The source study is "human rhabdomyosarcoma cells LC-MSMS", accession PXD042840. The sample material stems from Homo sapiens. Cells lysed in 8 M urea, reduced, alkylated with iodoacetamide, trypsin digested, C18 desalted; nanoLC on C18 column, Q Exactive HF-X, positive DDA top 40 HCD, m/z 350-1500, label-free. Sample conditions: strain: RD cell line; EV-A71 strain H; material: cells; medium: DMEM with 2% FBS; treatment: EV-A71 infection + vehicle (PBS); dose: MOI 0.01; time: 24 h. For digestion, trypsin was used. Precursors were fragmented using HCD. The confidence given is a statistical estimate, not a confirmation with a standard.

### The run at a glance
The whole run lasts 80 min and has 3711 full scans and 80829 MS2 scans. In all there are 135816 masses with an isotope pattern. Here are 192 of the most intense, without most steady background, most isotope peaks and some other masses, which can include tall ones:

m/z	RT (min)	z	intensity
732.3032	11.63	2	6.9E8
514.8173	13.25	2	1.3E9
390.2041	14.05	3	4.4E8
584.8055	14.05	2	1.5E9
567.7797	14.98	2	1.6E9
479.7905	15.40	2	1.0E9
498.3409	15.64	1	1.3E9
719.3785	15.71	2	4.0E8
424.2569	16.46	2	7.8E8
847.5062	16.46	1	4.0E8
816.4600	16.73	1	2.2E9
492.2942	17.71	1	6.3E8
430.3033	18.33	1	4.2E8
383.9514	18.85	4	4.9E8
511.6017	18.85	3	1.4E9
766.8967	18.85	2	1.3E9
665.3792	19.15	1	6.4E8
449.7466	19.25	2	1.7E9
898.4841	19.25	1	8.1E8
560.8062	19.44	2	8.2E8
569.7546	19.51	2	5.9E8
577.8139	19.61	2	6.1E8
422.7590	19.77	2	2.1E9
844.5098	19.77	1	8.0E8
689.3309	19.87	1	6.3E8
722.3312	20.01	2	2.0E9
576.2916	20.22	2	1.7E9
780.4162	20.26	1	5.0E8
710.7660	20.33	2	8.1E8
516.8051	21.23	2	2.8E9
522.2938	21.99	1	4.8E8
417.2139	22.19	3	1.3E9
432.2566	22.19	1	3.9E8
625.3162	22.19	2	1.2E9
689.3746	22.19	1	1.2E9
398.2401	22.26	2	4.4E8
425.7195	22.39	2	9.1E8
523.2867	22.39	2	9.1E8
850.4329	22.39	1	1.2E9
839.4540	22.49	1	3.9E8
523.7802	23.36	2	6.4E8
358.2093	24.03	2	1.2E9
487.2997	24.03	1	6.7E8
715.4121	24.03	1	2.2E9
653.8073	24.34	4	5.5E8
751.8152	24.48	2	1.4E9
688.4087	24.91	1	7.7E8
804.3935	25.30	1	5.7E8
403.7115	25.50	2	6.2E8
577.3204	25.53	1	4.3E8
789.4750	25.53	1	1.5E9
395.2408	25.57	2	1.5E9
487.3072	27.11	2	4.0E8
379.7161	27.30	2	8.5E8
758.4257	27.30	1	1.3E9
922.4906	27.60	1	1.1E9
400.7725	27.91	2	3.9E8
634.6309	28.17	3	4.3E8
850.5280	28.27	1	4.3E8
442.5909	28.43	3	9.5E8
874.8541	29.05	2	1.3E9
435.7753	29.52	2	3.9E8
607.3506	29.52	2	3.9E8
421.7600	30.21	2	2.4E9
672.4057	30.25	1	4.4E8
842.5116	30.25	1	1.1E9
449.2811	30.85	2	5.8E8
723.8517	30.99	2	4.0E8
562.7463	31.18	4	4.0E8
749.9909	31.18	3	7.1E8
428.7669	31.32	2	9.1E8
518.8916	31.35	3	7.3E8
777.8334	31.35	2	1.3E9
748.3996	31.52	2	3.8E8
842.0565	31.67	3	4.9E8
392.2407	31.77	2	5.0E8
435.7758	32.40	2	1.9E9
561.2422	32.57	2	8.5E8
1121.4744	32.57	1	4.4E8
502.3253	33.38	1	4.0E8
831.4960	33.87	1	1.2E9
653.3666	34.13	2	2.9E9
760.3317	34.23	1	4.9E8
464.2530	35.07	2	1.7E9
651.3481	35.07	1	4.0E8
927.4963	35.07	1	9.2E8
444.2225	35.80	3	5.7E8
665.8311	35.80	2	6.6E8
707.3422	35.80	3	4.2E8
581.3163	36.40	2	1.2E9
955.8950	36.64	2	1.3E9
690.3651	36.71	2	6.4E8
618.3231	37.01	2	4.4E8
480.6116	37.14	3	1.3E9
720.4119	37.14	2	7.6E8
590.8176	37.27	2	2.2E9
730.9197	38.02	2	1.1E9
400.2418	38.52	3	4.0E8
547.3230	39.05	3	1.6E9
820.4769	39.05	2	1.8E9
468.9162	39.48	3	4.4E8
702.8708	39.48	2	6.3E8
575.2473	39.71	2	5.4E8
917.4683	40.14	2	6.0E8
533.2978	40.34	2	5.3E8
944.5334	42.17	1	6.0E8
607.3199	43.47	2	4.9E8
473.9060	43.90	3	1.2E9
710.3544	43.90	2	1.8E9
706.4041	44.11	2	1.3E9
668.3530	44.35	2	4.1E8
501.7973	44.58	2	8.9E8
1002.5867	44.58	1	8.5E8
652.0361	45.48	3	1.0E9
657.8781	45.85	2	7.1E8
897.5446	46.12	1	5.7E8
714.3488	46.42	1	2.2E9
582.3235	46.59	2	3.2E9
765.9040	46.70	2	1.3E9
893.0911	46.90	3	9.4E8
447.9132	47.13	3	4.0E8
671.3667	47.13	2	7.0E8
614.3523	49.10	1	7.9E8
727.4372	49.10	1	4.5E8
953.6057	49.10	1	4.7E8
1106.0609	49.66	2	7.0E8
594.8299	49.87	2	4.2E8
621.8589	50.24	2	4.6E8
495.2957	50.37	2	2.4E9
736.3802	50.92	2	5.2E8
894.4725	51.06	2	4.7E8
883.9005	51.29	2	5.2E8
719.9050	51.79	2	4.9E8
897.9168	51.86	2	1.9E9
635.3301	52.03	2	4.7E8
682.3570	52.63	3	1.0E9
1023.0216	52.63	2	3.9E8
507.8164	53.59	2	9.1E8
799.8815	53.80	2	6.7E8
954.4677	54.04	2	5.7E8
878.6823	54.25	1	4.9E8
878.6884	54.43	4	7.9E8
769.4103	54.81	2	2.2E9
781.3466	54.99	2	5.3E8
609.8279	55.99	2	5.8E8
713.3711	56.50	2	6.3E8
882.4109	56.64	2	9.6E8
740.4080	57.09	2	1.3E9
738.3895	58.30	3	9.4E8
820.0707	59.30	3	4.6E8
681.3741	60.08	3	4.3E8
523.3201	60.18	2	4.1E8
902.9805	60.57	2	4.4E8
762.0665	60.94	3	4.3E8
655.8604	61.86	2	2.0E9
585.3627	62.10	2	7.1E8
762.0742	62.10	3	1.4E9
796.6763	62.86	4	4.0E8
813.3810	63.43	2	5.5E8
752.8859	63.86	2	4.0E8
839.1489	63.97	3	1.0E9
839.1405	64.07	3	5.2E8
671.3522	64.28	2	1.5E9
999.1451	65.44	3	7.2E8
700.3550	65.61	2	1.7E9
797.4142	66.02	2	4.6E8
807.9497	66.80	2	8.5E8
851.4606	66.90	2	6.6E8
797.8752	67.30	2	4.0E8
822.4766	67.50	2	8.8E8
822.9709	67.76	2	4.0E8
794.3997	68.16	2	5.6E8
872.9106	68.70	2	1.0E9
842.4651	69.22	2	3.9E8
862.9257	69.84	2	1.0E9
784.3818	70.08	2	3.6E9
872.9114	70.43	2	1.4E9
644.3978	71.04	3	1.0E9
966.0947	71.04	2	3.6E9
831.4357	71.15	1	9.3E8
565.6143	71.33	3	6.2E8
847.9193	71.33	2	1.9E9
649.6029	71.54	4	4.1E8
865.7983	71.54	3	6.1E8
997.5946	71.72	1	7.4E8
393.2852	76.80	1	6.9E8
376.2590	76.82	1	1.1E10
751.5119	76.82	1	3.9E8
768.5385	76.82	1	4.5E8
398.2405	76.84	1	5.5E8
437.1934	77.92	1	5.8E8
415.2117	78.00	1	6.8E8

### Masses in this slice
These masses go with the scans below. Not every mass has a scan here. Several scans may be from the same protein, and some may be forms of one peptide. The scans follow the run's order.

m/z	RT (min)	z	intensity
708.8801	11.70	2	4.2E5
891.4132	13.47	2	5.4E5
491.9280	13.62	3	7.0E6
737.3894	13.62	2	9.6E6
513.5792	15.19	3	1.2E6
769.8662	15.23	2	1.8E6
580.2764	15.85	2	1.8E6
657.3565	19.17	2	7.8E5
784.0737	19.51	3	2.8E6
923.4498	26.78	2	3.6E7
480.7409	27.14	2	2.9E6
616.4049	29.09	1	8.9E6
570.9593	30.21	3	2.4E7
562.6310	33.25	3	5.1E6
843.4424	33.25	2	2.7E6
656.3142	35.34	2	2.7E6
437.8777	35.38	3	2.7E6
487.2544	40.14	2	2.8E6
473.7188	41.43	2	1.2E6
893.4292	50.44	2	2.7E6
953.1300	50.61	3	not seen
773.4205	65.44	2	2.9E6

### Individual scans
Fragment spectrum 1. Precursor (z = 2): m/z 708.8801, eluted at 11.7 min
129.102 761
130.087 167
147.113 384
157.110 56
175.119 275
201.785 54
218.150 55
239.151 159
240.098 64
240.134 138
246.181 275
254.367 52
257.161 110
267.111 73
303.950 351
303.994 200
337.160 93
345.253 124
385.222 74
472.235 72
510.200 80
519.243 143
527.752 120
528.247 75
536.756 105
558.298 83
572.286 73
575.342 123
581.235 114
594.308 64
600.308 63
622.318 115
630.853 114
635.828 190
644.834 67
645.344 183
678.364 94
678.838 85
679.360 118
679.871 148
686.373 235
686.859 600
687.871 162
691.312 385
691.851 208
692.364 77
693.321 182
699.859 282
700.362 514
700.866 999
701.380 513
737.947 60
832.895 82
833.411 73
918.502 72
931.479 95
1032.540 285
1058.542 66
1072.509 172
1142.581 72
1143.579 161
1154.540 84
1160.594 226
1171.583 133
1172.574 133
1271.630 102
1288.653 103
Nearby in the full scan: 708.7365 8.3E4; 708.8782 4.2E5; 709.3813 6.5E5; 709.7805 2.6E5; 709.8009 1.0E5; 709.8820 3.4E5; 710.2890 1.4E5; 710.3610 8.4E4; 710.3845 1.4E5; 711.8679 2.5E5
Best match: KQQTNNQTEVVK - very high, 99%
From: DBIRD complex subunit ZNF326 (ZNF326, Q5BKZ1)
Peaks accounted for: y1+ = 147.11 | y2+ = 246.18 | y3+ = 345.25 | y5+ = 575.34 | y8+ = 931.48 | y9+ = 1032.54 | y10+ = 1160.59 | y11+ = 1288.65 | y11++ = 644.83 | b2+ = 257.16 | b3+ = 385.22 | b5+ = 600.31 | b8++ = 472.24 | b9+ = 1072.51 | b9++ = 536.76 | b10+ = 1171.58 | b11++ = 635.83 | y1-H2O+ = 129.10 | y1-NH3+ = 130.09 | y6-NH3+ = 686.37 | y10-H2O+ = 1142.58 | y10-NH3+ = 1143.58 | y10-NH3++ = 572.29 | y11-NH3+ = 1271.63 | b2-H2O+ = 239.15 | b2-NH3+ = 240.13 | b9-H2O++ = 527.75 | b9-NH3++ = 528.25 | b10-NH3+ = 1154.54 | p-H2O++ = 699.86 | p-NH3++ = 700.36

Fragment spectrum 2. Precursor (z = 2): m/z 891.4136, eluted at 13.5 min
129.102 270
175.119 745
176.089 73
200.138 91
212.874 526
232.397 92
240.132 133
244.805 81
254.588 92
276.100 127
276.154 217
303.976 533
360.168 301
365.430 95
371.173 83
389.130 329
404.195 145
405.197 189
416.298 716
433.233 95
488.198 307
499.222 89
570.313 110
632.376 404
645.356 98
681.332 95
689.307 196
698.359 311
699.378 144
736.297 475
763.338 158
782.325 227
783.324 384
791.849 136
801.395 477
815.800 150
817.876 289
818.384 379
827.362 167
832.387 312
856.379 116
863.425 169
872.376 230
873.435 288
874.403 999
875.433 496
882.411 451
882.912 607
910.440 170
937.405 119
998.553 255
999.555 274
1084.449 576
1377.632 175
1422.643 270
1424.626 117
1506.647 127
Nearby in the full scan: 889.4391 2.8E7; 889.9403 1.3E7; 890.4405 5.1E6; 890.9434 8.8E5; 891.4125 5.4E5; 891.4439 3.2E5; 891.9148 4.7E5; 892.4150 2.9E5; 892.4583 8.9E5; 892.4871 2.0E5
Best match: KAC[Carbamidomethyl]PLQPDHTNDEKE - very high, 99%
From: PCNA-associated factor (PCLAF, Q15004)
Peaks accounted for: y2+ = 276.15 | y3+ = 405.20 | y7+ = 872.38 | y9+ = 1084.45 | y12+ = 1422.64 | y13++ = 791.85 | y14++ = 827.36 | b2+ = 200.14 | b3+ = 360.17 | b5+ = 570.31 | b6+ = 698.36 | b8+ = 910.44 | b12+ = 1377.63 | b12++ = 689.31 | b13+ = 1506.65 | b14++ = 817.88 | y13-NH3++ = 783.32 | b6-NH3+ = 681.33 | p-H2O++ = 882.41 | p-NH3++ = 882.91 | int(C[Carbamidomethyl]PL) = 371.17 | b14++ isotope = 818.38

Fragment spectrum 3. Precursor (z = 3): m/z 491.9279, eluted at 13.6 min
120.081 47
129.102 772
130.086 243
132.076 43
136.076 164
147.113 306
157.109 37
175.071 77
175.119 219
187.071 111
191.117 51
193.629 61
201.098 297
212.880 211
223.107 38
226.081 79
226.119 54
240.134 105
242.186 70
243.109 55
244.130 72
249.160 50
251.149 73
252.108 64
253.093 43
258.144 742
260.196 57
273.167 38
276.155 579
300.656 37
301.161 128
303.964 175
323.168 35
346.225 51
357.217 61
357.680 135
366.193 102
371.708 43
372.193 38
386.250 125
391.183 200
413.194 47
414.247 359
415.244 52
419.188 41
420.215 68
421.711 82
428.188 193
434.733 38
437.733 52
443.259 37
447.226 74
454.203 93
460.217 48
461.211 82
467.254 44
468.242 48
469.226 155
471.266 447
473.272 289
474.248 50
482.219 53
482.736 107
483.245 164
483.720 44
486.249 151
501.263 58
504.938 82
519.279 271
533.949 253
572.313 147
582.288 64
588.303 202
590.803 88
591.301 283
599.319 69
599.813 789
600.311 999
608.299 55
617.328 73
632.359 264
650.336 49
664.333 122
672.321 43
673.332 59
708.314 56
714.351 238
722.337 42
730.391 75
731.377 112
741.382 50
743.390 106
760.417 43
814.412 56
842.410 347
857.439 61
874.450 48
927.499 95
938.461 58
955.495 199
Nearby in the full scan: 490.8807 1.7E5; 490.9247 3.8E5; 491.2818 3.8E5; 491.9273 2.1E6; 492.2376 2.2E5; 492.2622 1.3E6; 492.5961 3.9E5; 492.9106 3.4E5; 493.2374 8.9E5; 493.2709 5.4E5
Best match: RGSIGENQIKDEK - very high, 99%
From: a variant or close relative of Caldesmon (CALD1, Q05682)
Peaks accounted for: y1+ = 147.11 | y2+ = 276.16 | y3+ = 391.18 | y4+ = 519.28 | y5+ = 632.36 | y6+ = 760.42 | y7+ = 874.45 | y7++ = 437.73 | b3+ = 301.16 | b4+ = 414.25 | b5+ = 471.27 | b6+ = 600.31 | b6++ = 300.66 | b7+ = 714.35 | b7++ = 357.68 | b8+ = 842.41 | b8++ = 421.71 | b9+ = 955.50 | b11++ = 599.81 | b12++ = 664.33 | y1-H2O+ = 129.10 | y1-NH3+ = 130.09 | y2-H2O+ = 258.14 | y4-H2O+ = 501.26 | y6-NH3+ = 743.39 | y6-H2O++ = 371.71 | y7-NH3+ = 857.44 | y12-H2O++ = 650.34 | b8-NH3++ = 413.19 | b9-NH3+ = 938.46 | b11-H2O++ = 590.80 | b11-NH3++ = 591.30 | a3+ = 273.17 | a4+ = 386.25 | a6+ = 572.31 | a8+ = 814.41 | a9+ = 927.50 | p-NH3+++ = 486.25 | int(GE) = 187.07 | int(IK) = 242.19 | int(NQ) = 243.11 | int(KD) = 244.13

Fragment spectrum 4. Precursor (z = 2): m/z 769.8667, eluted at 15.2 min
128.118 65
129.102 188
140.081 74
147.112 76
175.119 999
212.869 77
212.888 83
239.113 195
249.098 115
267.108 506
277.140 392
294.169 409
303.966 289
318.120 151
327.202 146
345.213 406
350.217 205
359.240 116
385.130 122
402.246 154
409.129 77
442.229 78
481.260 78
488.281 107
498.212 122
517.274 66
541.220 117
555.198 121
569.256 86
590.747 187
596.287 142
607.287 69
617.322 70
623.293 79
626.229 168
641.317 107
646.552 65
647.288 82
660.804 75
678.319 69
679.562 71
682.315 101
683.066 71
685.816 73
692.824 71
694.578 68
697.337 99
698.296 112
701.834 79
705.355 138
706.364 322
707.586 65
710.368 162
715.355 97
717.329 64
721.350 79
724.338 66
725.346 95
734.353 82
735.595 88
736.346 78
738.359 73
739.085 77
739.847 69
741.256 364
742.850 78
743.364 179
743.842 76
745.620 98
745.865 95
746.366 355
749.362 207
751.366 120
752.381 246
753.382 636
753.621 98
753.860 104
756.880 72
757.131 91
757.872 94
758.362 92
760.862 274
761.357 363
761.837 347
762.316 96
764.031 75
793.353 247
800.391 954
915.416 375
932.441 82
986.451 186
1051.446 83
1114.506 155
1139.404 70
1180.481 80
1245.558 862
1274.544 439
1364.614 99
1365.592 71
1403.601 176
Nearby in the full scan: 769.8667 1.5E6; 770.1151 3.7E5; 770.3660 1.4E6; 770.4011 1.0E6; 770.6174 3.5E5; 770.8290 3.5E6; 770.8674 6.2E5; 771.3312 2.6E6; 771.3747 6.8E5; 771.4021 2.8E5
Best match: HRPSEADEEELAR - very high, 99%
From: AP-3 complex subunit delta-1 (AP3D1, O14617)
Peaks accounted for: y1+ = 175.12 | y3+ = 359.24 | y4+ = 488.28 | y5+ = 617.32 | y6+ = 746.37 | y8+ = 932.44 | y11+ = 1245.56 | y11++ = 623.29 | b2+ = 294.17 | b5+ = 607.29 | b6+ = 678.32 | b7+ = 793.35 | b9+ = 1051.45 | b10+ = 1180.48 | b10++ = 590.75 | b11++ = 647.29 | b12+ = 1364.61 | y8-NH3+ = 915.42 | y12-NH3++ = 692.82 | b2-NH3+ = 277.14 | p-H2O++ = 760.86 | p-NH3++ = 761.36

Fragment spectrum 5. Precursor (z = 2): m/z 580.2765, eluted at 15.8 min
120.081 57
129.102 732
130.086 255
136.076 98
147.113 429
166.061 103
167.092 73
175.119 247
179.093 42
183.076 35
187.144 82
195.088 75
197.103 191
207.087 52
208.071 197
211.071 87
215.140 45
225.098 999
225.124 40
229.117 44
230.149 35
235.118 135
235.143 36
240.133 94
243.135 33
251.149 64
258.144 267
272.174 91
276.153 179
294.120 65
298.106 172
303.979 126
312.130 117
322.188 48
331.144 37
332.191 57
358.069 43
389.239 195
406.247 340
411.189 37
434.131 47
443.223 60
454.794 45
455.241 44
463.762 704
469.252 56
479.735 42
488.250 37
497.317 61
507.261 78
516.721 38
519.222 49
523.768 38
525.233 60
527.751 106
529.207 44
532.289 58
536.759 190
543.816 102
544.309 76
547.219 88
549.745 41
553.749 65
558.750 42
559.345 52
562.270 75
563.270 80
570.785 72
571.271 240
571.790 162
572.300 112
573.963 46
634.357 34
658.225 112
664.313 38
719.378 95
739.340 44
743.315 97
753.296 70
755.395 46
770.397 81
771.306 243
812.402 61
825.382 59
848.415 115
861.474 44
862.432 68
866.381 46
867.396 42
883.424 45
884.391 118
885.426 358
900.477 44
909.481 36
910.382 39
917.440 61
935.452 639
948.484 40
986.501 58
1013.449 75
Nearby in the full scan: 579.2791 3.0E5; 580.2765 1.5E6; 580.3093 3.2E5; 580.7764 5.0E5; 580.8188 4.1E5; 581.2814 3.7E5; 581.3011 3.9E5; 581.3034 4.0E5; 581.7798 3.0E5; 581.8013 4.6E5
Best match: SHSEC[Carbamidomethyl]GIIEK - very high, 99%
From: Probable ATP-dependent RNA helicase DDX20 (DDX20, Q9UHI6)
Peaks accounted for: y1+ = 147.11 | y2+ = 276.15 | y3+ = 389.24 | y5+ = 559.35 | y6+ = 719.38 | y7+ = 848.42 | y8+ = 935.45 | y9++ = 536.76 | b2+ = 225.10 | b3+ = 312.13 | b6+ = 658.23 | b7+ = 771.31 | b8+ = 884.39 | y1-H2O+ = 129.10 | y1-NH3+ = 130.09 | y2-H2O+ = 258.14 | y8-H2O+ = 917.44 | y9-H2O++ = 527.75 | b2-H2O+ = 207.09 | b3-H2O+ = 294.12 | b7-H2O+ = 753.30 | b8-H2O+ = 866.38 | a2+ = 197.10 | a7+ = 743.32 | p-H2O++ = 571.27 | int(IE-CO) = 215.14 | int(IE-H2O) = 225.12 | int(IE) = 243.14 | int(C[Carbamidomethyl]GI) = 331.14 | int(SEC[Carbamidomethyl]G) = 434.13

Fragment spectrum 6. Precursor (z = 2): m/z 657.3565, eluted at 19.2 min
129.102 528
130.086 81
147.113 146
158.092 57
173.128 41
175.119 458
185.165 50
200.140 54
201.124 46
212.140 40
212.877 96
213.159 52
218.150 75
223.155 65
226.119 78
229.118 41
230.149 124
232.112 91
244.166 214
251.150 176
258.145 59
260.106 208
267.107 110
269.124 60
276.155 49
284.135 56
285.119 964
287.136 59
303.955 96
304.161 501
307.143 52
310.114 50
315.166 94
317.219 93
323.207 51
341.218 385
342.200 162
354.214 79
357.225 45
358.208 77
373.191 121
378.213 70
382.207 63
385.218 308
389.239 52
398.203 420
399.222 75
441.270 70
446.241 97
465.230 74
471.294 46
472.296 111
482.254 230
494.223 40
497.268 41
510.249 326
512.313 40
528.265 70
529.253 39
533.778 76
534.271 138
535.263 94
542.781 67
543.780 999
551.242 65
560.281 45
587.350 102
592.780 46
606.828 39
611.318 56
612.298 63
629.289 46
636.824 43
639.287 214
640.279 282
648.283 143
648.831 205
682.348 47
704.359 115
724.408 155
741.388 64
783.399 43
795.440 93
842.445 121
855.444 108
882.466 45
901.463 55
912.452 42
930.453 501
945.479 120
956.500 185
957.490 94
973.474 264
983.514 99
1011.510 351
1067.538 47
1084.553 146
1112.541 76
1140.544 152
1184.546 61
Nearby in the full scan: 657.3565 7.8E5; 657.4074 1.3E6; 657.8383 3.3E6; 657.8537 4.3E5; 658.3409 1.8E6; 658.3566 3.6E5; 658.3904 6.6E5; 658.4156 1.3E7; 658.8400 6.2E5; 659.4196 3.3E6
Best match: TKQTMHGILER - very high, 99%
From: Fructose-2,6-bisphosphatase TIGAR (TIGAR, Q9NQ88)
Peaks accounted for: y1+ = 175.12 | y2+ = 304.16 | y5+ = 587.35 | y6+ = 724.41 | y7+ = 855.44 | y8+ = 956.50 | y9+ = 1084.55 | y9++ = 542.78 | y10++ = 606.83 | b2+ = 230.15 | b3+ = 358.21 | y1-NH3+ = 158.09 | y2-NH3+ = 287.14 | y4-H2O+ = 512.31 | y9-H2O++ = 533.78 | y9-NH3++ = 534.27 | b2-H2O+ = 212.14

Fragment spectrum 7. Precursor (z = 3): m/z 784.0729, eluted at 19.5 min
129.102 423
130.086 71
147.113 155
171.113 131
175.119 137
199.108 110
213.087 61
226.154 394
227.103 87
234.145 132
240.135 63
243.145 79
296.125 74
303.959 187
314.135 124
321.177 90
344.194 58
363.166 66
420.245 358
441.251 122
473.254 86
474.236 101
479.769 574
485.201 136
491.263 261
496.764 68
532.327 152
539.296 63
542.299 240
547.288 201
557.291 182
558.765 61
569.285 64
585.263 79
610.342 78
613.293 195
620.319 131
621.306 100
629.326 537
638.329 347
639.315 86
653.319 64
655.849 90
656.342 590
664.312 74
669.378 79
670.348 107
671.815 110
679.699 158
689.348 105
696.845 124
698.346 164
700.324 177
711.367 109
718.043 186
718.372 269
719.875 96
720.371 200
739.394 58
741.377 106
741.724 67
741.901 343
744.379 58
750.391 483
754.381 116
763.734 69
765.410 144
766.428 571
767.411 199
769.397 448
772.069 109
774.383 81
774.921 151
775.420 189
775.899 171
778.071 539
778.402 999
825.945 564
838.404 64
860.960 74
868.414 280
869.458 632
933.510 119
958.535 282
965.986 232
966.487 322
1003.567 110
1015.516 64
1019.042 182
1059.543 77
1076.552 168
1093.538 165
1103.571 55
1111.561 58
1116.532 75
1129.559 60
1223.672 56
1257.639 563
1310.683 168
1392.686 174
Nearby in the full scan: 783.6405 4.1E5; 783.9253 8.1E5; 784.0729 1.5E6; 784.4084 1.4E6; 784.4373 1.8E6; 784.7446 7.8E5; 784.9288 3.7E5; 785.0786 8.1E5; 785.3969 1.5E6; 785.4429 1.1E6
Best match: TPDGNKSPAPKPSDLRPGDVSSK - very high, 99%
From: Caldesmon (CALD1, Q05682)
Peaks accounted for: y1+ = 147.11 | y2+ = 234.15 | y3+ = 321.18 | y4+ = 420.25 | y7+ = 689.35 | y9+ = 958.54 | y9++ = 479.77 | y12+ = 1257.64 | y12++ = 629.33 | y14++ = 741.90 | y16++ = 825.95 | y17++ = 869.46 | y18++ = 933.51 | y20++ = 1019.04 | y20+++ = 679.70 | y21++ = 1076.55 | y21+++ = 718.04 | y22+++ = 750.39 | b2+ = 199.11 | b3+ = 314.14 | b5+ = 485.20 | b6+ = 613.29 | b7+ = 700.32 | b9+ = 868.41 | b11++ = 547.29 | b14+ = 1392.69 | b14++ = 696.85 | b19++ = 965.99 | b20++ = 1015.52 | y1-H2O+ = 129.10 | y1-NH3+ = 130.09 | y12-H2O++ = 620.32 | b3-H2O+ = 296.13 | b10-H2O++ = 474.24 | b15-H2O++ = 744.38 | b22-H2O++ = 1093.54 | a2+ = 171.11 | p-H2O+++ = 778.07 | p-NH3+++ = 778.40 | int(PD) = 213.09 | int(PK) = 226.15 | int(NK) = 243.15 | y21+++ isotope = 718.37 | b19++ isotope = 966.49

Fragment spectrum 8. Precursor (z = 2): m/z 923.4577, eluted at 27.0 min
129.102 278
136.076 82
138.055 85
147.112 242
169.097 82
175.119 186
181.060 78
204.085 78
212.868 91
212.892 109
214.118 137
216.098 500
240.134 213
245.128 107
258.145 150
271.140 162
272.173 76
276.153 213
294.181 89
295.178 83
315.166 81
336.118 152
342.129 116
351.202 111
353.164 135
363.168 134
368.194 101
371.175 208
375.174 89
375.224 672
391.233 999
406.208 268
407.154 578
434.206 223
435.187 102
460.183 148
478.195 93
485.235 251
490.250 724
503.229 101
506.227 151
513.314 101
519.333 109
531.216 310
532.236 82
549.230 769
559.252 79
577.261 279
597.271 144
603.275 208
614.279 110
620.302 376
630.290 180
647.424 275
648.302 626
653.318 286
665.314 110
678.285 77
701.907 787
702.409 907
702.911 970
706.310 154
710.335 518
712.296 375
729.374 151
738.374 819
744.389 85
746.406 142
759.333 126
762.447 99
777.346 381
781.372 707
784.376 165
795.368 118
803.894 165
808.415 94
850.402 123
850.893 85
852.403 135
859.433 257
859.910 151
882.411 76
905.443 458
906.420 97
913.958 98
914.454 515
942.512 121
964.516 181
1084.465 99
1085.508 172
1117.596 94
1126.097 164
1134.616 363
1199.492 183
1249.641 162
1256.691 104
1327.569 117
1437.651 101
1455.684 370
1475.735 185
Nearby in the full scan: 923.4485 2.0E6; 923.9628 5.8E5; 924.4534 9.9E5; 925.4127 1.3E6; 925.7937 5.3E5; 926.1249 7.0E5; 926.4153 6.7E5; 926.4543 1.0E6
Best match: [Gln->pyro-Glu]-QKMPEDGLSDDKKPFK - very high, 99%
From: Caldesmon (CALD1, Q05682)
Peaks accounted for: y1+ = 147.11 | y2+ = 294.18 | y3+ = 391.23 | y4+ = 519.33 | y5+ = 647.42 | y6+ = 762.45 | y8+ = 964.52 | y10+ = 1134.62 | y11+ = 1249.64 | y13+ = 1475.74 | y13++ = 738.37 | y14++ = 803.89 | b2+ = 240.13 | b3+ = 371.18 | b5+ = 597.27 | b6+ = 712.30 | b8+ = 882.41 | b10+ = 1084.47 | b11+ = 1199.49 | b12+ = 1327.57 | b13+ = 1455.68 | b15++ = 850.40 | y1-H2O+ = 129.10 | y10-NH3+ = 1117.60 | y13-H2O++ = 729.37 | y14-NH3++ = 795.37 | y15-NH3++ = 859.43 | b3-H2O+ = 353.16 | b13-H2O+ = 1437.65 | p-H2O++ = 914.45 | int(GLS) = 258.15 | int(PED) = 342.13

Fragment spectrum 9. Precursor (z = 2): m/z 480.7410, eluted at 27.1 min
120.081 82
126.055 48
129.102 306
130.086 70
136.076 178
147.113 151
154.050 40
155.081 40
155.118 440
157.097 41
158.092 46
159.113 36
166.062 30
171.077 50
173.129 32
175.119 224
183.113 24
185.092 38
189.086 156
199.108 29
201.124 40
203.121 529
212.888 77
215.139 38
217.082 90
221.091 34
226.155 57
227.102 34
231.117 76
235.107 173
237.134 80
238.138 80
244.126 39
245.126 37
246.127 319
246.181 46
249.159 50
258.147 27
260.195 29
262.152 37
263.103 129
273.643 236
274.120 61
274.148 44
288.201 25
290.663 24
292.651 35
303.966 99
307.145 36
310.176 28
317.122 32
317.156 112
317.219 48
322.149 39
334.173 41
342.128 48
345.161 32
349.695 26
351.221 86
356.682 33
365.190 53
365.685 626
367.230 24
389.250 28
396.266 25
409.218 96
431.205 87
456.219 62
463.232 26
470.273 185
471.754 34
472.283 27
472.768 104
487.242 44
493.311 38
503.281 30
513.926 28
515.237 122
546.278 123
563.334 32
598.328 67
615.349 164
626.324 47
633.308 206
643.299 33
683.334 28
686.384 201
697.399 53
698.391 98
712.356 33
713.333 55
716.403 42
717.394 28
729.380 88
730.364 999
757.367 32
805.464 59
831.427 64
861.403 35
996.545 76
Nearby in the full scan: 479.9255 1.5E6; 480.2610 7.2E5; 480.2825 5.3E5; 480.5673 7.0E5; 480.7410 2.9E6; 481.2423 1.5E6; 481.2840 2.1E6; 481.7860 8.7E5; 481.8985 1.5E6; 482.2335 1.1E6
Best match: VMPSHFSR - very high, 99%
From: Small ribosomal subunit protein eS19 (RPS19, P39019)
Peaks accounted for: y1+ = 175.12 | y2+ = 262.15 | y3+ = 409.22 | y4+ = 546.28 | y4++ = 273.64 | y5+ = 633.31 | y5++ = 317.16 | y6+ = 730.36 | y6++ = 365.69 | y7+ = 861.40 | y7++ = 431.21 | b2+ = 231.12 | y1-NH3+ = 158.09 | y2-NH3+ = 245.13 | y6-H2O+ = 712.36 | y6-NH3+ = 713.33 | y6-H2O++ = 356.68 | a2+ = 203.12 | int(PSH) = 322.15 | F immonium = 120.08

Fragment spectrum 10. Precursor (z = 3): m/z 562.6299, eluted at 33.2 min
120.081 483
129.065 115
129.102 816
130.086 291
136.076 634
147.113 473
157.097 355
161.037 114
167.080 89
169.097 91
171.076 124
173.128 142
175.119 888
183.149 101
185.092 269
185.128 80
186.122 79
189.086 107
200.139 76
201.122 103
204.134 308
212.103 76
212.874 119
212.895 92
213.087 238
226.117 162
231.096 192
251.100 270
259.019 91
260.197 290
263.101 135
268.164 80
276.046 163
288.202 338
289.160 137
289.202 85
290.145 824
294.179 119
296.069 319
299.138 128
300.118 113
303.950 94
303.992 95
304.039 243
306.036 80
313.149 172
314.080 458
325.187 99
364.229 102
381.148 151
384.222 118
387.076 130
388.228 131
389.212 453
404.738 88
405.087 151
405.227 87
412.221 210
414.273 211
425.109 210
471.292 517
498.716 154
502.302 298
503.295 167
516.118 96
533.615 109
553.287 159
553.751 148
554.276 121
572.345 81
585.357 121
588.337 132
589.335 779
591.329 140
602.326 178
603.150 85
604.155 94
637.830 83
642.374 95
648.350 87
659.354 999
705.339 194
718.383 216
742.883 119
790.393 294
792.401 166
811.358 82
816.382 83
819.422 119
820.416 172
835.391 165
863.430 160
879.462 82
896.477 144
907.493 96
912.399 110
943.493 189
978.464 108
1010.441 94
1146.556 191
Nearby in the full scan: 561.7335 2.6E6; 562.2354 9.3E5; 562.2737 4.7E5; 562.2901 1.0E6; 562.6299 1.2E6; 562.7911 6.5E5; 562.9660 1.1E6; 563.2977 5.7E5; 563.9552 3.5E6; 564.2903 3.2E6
Best match: SPQVKPASTMGMGPLGK - very high, 99%
From: Treacle protein (TCOF1, Q13428)
Peaks accounted for: y1+ = 147.11 | y2+ = 204.13 | y4+ = 414.27 | y5+ = 471.29 | y6+ = 602.33 | y7+ = 659.35 | y8+ = 790.39 | y10+ = 978.46 | y12+ = 1146.56 | y13++ = 637.83 | y16+++ = 533.62 | b2+ = 185.09 | b3+ = 313.15 | b4+ = 412.22 | b9+ = 896.48 | y1-H2O+ = 129.10 | y1-NH3+ = 130.09 | y2-H2O+ = 186.12 | y15-NH3++ = 742.88 | b2-H2O+ = 167.08 | b8-H2O++ = 389.21 | b9-NH3+ = 879.46 | a2+ = 157.10 | a4+ = 384.22 | int(GPL) = 268.16 | int(PQV) = 325.19

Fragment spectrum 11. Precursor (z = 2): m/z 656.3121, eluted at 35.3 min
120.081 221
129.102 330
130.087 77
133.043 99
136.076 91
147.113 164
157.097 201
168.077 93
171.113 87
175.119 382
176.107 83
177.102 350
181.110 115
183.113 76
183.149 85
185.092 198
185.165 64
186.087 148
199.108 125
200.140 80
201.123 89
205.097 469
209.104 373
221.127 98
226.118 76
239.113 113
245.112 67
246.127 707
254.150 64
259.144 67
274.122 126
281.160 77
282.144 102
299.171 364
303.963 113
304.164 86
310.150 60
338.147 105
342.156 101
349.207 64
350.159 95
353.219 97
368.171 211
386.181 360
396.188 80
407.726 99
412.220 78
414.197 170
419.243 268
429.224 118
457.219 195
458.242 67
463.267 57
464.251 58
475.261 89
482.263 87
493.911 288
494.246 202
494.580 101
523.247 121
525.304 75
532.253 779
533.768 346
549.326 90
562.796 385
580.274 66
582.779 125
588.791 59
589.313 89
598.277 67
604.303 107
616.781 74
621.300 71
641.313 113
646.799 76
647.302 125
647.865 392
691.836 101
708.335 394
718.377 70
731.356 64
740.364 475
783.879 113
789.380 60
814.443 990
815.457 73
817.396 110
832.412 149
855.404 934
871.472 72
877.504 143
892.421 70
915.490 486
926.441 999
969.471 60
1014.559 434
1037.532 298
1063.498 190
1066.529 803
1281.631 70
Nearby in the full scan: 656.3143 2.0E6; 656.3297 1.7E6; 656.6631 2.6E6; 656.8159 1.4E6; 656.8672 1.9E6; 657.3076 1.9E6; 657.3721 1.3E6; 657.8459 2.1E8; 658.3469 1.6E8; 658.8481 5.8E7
Best match: FTHAFSSDLMR - very high, 99%
From: Fructose-2,6-bisphosphatase TIGAR (TIGAR, Q9NQ88)
Peaks accounted for: y1+ = 175.12 | y3+ = 419.24 | y5+ = 621.30 | y6+ = 708.34 | y7+ = 855.40 | y8+ = 926.44 | y9+ = 1063.50 | y9++ = 532.25 | y10++ = 582.78 | b3+ = 386.18 | b4+ = 457.22 | y9-H2O++ = 523.25 | b3-H2O+ = 368.17 | a2+ = 221.13 | a4+ = 429.22 | p-H2O++ = 647.30 | int(THA) = 310.15 | F immonium = 120.08
Further peaks fit a co-eluting peptide: GFVPSPTSQPGGHESLVDR (3+, m/z 656.33): b2+ = 205.10 | b3+ = 304.16 | y6+ = 718.38 | y9+ = 969.47 | y10+ = 1066.53

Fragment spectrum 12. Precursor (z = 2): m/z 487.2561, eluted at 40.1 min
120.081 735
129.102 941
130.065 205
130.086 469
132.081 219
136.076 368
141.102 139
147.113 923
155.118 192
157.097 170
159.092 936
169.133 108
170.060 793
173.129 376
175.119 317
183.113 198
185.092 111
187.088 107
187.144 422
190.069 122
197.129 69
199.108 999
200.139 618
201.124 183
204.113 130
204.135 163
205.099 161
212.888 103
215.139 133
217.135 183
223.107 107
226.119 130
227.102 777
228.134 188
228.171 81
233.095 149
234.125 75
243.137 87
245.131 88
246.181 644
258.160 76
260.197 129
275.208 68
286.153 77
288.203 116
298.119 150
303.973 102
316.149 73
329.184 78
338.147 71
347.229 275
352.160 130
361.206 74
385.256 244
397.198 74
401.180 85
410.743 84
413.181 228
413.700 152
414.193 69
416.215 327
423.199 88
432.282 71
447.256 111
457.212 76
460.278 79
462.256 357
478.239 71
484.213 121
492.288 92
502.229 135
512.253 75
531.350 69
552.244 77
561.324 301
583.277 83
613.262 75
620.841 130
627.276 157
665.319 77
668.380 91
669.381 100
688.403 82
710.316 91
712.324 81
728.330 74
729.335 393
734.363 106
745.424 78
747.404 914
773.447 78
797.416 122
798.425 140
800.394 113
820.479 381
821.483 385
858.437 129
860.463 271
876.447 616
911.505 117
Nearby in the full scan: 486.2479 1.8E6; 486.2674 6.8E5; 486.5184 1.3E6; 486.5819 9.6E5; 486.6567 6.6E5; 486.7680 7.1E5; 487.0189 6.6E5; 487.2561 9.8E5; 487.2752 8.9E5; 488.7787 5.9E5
Best match: PEWVDTVK - very high, 99%
From: Small ribosomal subunit protein eS19 (RPS19, P39019)
Peaks accounted for: y1+ = 147.11 | y2+ = 246.18 | y3+ = 347.23 | y4+ = 462.26 | y5+ = 561.32 | y6+ = 747.40 | y7+ = 876.45 | b2+ = 227.10 | b3+ = 413.18 | b4+ = 512.25 | b5+ = 627.28 | b6+ = 728.33 | y1-H2O+ = 129.10 | y1-NH3+ = 130.09 | y2-H2O+ = 228.17 | y7-H2O+ = 858.44 | b6-H2O+ = 710.32 | a2+ = 199.11 | int(VDT) = 316.15 | int(WVD) = 401.18 | int(WVDT) = 502.23 | W immonium = 159.09

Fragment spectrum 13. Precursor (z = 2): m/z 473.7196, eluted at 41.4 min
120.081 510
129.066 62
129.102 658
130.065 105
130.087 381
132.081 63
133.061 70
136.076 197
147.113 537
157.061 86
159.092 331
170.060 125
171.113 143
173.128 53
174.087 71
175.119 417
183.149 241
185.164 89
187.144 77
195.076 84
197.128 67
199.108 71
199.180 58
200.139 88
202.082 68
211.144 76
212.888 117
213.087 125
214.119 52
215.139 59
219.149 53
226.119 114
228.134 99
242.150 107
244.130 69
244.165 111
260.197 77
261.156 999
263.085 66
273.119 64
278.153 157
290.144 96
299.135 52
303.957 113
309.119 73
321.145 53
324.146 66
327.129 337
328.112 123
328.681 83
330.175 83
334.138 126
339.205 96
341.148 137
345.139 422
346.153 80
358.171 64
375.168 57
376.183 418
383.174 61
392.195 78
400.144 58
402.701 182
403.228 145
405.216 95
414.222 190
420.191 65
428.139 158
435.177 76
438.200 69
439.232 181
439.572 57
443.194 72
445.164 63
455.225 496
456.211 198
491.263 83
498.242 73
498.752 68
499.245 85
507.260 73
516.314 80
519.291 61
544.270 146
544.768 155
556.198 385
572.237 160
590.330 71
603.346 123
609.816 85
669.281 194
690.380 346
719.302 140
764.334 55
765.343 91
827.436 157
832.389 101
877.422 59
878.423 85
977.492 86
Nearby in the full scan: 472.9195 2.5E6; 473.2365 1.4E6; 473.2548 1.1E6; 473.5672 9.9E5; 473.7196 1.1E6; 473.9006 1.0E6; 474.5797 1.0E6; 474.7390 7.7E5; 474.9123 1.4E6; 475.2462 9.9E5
Best match: C[Pyro-carbamidomethyl]FHQLMK - moderate, 65%; something unlisted - very low, 35%
From: Thymidylate kinase (DTYMK, P23919), if the peptide is right
Peaks accounted for: y1+ = 147.11 | y2+ = 278.15 | y4+ = 519.29 | y5++ = 328.68 | b3+ = 428.14 | b4+ = 556.20 | b5+ = 669.28 | y1-H2O+ = 129.10 | y1-NH3+ = 130.09 | a2+ = 263.09 | a3+ = 400.14 | F immonium = 120.08

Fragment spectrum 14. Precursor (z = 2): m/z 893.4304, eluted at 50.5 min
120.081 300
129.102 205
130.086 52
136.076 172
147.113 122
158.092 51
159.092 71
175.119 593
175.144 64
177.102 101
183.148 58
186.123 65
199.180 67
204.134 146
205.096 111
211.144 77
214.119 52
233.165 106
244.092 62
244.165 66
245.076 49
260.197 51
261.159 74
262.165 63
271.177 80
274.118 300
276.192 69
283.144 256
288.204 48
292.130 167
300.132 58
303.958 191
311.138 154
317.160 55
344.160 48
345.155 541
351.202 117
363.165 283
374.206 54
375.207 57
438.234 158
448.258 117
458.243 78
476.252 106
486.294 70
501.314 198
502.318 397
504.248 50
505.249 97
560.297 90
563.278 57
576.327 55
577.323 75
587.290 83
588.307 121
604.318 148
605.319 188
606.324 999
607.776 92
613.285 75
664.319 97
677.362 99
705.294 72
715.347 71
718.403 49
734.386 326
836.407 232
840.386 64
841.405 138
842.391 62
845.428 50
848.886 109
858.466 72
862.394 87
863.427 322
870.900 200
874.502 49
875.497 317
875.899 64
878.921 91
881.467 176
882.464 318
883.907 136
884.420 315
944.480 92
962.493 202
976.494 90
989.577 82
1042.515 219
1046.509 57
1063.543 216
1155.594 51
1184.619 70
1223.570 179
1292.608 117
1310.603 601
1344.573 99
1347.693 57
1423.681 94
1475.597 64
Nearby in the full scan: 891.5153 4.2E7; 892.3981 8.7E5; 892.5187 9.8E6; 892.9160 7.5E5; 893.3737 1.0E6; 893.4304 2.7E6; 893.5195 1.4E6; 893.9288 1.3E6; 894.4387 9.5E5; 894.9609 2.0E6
Best match: GFSAISC[Carbamidomethyl]TVEGAPASFGK - very high, 99%
From: Multivesicular body subunit 12A (MVB12A, Q96EY5)
Peaks accounted for: y1+ = 147.11 | y2+ = 204.13 | y3+ = 351.20 | y4+ = 438.23 | y6+ = 606.32 | y7+ = 677.36 | y8+ = 734.39 | y9+ = 863.43 | y10+ = 962.49 | y11+ = 1063.54 | y12+ = 1223.57 | y13+ = 1310.60 | y14+ = 1423.68 | b2+ = 205.10 | b3+ = 292.13 | b4+ = 363.17 | b5+ = 476.25 | b6+ = 563.28 | y1-H2O+ = 129.10 | y1-NH3+ = 130.09 | y2-H2O+ = 186.12 | y6-H2O+ = 588.31 | y10-H2O+ = 944.48 | y11-NH3+ = 1046.51 | b3-H2O+ = 274.12 | b4-H2O+ = 345.16 | b5-H2O+ = 458.24 | b7-H2O+ = 705.29 | a2+ = 177.10 | a5+ = 448.26 | p-H2O++ = 884.42 | F immonium = 120.08

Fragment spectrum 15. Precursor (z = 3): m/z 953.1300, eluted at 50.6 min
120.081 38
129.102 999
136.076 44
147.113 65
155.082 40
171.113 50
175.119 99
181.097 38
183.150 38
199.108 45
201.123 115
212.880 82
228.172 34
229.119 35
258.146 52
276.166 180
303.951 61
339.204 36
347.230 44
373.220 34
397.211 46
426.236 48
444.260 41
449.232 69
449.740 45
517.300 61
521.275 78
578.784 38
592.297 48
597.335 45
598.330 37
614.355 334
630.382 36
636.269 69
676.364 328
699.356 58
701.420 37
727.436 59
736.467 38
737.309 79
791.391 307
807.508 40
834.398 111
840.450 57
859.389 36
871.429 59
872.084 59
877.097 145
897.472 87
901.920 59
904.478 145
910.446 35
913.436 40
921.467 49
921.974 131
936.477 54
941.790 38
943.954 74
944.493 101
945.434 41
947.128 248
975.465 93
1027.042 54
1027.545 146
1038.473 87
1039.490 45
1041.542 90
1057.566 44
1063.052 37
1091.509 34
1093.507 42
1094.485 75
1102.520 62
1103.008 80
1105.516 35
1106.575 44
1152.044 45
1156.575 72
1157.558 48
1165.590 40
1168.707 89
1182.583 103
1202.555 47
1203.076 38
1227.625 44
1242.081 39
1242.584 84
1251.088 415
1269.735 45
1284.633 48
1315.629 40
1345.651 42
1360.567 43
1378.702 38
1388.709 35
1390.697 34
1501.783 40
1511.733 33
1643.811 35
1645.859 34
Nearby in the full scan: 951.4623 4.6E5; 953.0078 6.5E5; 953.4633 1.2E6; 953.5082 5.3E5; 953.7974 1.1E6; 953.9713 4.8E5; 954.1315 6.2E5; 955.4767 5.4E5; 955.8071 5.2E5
Best match: EVKPTVQC[Carbamidomethyl]IC[Carbamidomethyl]MNLQDHLN[Deamidated]GLTETR - very high, 99%
From: Fructose-2,6-bisphosphatase TIGAR (TIGAR, Q9NQ88)
Peaks accounted for: y1+ = 175.12 | y2+ = 276.17 | y6+ = 676.36 | y7+ = 791.39 | y8+ = 904.48 | y9+ = 1041.54 | y9++ = 521.28 | y10+ = 1156.58 | y10++ = 578.78 | y11+ = 1284.63 | y12++ = 699.36 | y13+ = 1511.73 | y15++ = 901.92 | y17++ = 1038.47 | y19++ = 1152.04 | y20++ = 1202.56 | y21++ = 1251.09 | y21+++ = 834.40 | y22+++ = 877.10 | b2+ = 229.12 | b18++ = 1091.51 | y18-H2O++ = 1093.51 | y21-H2O++ = 1242.08 | y21-NH3++ = 1242.58 | b3-H2O+ = 339.20 | a2+ = 201.12 | p-H2O+++ = 947.13 | int(PTVQ) = 426.24

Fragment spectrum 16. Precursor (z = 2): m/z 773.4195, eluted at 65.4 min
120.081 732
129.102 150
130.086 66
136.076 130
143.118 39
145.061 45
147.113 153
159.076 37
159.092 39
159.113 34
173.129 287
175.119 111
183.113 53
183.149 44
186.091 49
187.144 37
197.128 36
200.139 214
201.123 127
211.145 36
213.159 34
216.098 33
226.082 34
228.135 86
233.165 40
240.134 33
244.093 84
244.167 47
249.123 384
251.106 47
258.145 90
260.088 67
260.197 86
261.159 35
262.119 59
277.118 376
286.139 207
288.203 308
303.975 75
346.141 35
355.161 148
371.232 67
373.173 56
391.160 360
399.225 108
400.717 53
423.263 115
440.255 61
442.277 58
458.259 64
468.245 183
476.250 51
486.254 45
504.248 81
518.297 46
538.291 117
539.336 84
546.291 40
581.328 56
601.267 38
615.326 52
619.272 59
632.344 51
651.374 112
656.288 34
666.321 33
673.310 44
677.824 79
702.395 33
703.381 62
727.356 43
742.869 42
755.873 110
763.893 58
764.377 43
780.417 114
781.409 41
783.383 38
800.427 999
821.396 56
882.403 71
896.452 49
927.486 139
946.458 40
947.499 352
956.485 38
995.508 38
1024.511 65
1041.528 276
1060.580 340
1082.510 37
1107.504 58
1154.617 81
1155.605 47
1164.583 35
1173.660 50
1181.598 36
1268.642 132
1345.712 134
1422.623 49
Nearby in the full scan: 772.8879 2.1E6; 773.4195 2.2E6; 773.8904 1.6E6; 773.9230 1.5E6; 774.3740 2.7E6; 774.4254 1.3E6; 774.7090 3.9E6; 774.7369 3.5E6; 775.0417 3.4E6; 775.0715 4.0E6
Best match: AVDLSLAQEPVTFR - moderate, 70%; AVDLLSAQEPVTFR - very low, 5%; something unlisted - very low, 25%
Peaks accounted for under the best match: y1+ = 175.12 | y8+ = 947.50 | y9+ = 1060.58 | b3+ = 286.14 | b4+ = 399.23 | b5+ = 486.25 | b9+ = 927.49 | b10+ = 1024.51 | b5-H2O+ = 468.25 | b6-H2O+ = 581.33 | b8-H2O+ = 780.42 | b8-NH3+ = 781.41 | a2+ = 143.12 | a3+ = 258.15 | a4+ = 371.23 | a5+ = 458.26 | int(QEP) = 355.16 | F immonium = 120.08

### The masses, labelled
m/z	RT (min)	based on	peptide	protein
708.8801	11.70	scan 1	KQQTNNQTEVVK	ZNF326
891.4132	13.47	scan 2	KAC[Carbamidomethyl]PLQPDHTNDEKE	PCLAF
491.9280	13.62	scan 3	RGSIGENQIKDEK	a variant or close relative of CALD1
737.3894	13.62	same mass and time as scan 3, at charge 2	RGSIGENQIKDEK	a variant or close relative of CALD1
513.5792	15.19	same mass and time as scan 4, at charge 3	HRPSEADEEELAR	AP3D1
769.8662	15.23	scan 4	HRPSEADEEELAR	AP3D1
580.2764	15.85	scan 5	SHSEC[Carbamidomethyl]GIIEK	DDX20
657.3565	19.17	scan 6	TKQTMHGILER	TIGAR
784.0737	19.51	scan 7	TPDGNKSPAPKPSDLRPGDVSSK	CALD1
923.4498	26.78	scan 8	[Gln->pyro-Glu]-QKMPEDGLSDDKKPFK	CALD1
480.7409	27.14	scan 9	VMPSHFSR	RPS19
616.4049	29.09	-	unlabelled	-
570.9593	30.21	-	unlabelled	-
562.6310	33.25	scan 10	SPQVKPASTMGMGPLGK	TCOF1
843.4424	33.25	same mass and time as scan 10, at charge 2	SPQVKPASTMGMGPLGK	TCOF1
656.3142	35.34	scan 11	FTHAFSSDLMR	TIGAR
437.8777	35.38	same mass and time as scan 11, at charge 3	FTHAFSSDLMR	TIGAR
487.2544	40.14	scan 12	PEWVDTVK	RPS19
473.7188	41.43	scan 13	C[Pyro-carbamidomethyl]FHQLMK (uncertain)	DTYMK, if the peptide is right
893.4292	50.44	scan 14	GFSAISC[Carbamidomethyl]TVEGAPASFGK	MVB12A
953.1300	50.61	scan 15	EVKPTVQC[Carbamidomethyl]IC[Carbamidomethyl]MNLQDHLN[Deamidated]GLTETR	TIGAR
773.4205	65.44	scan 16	AVDLSLAQEPVTFR (uncertain)	-

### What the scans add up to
- Scans 3, 7 and 8: 3 peptides of Caldesmon (CALD1, Q05682) or of its close relatives.
- Scans 6, 11 and 15: 3 peptides of Fructose-2,6-bisphosphatase TIGAR (TIGAR, Q9NQ88). These scans cover residues 51-72 and 247-270 of its 270 residues.
- Scans 9 and 12: 2 peptides of Small ribosomal subunit protein eS19 (RPS19, P39019). These scans cover residues 31-38 and 87-94 of its 145 residues.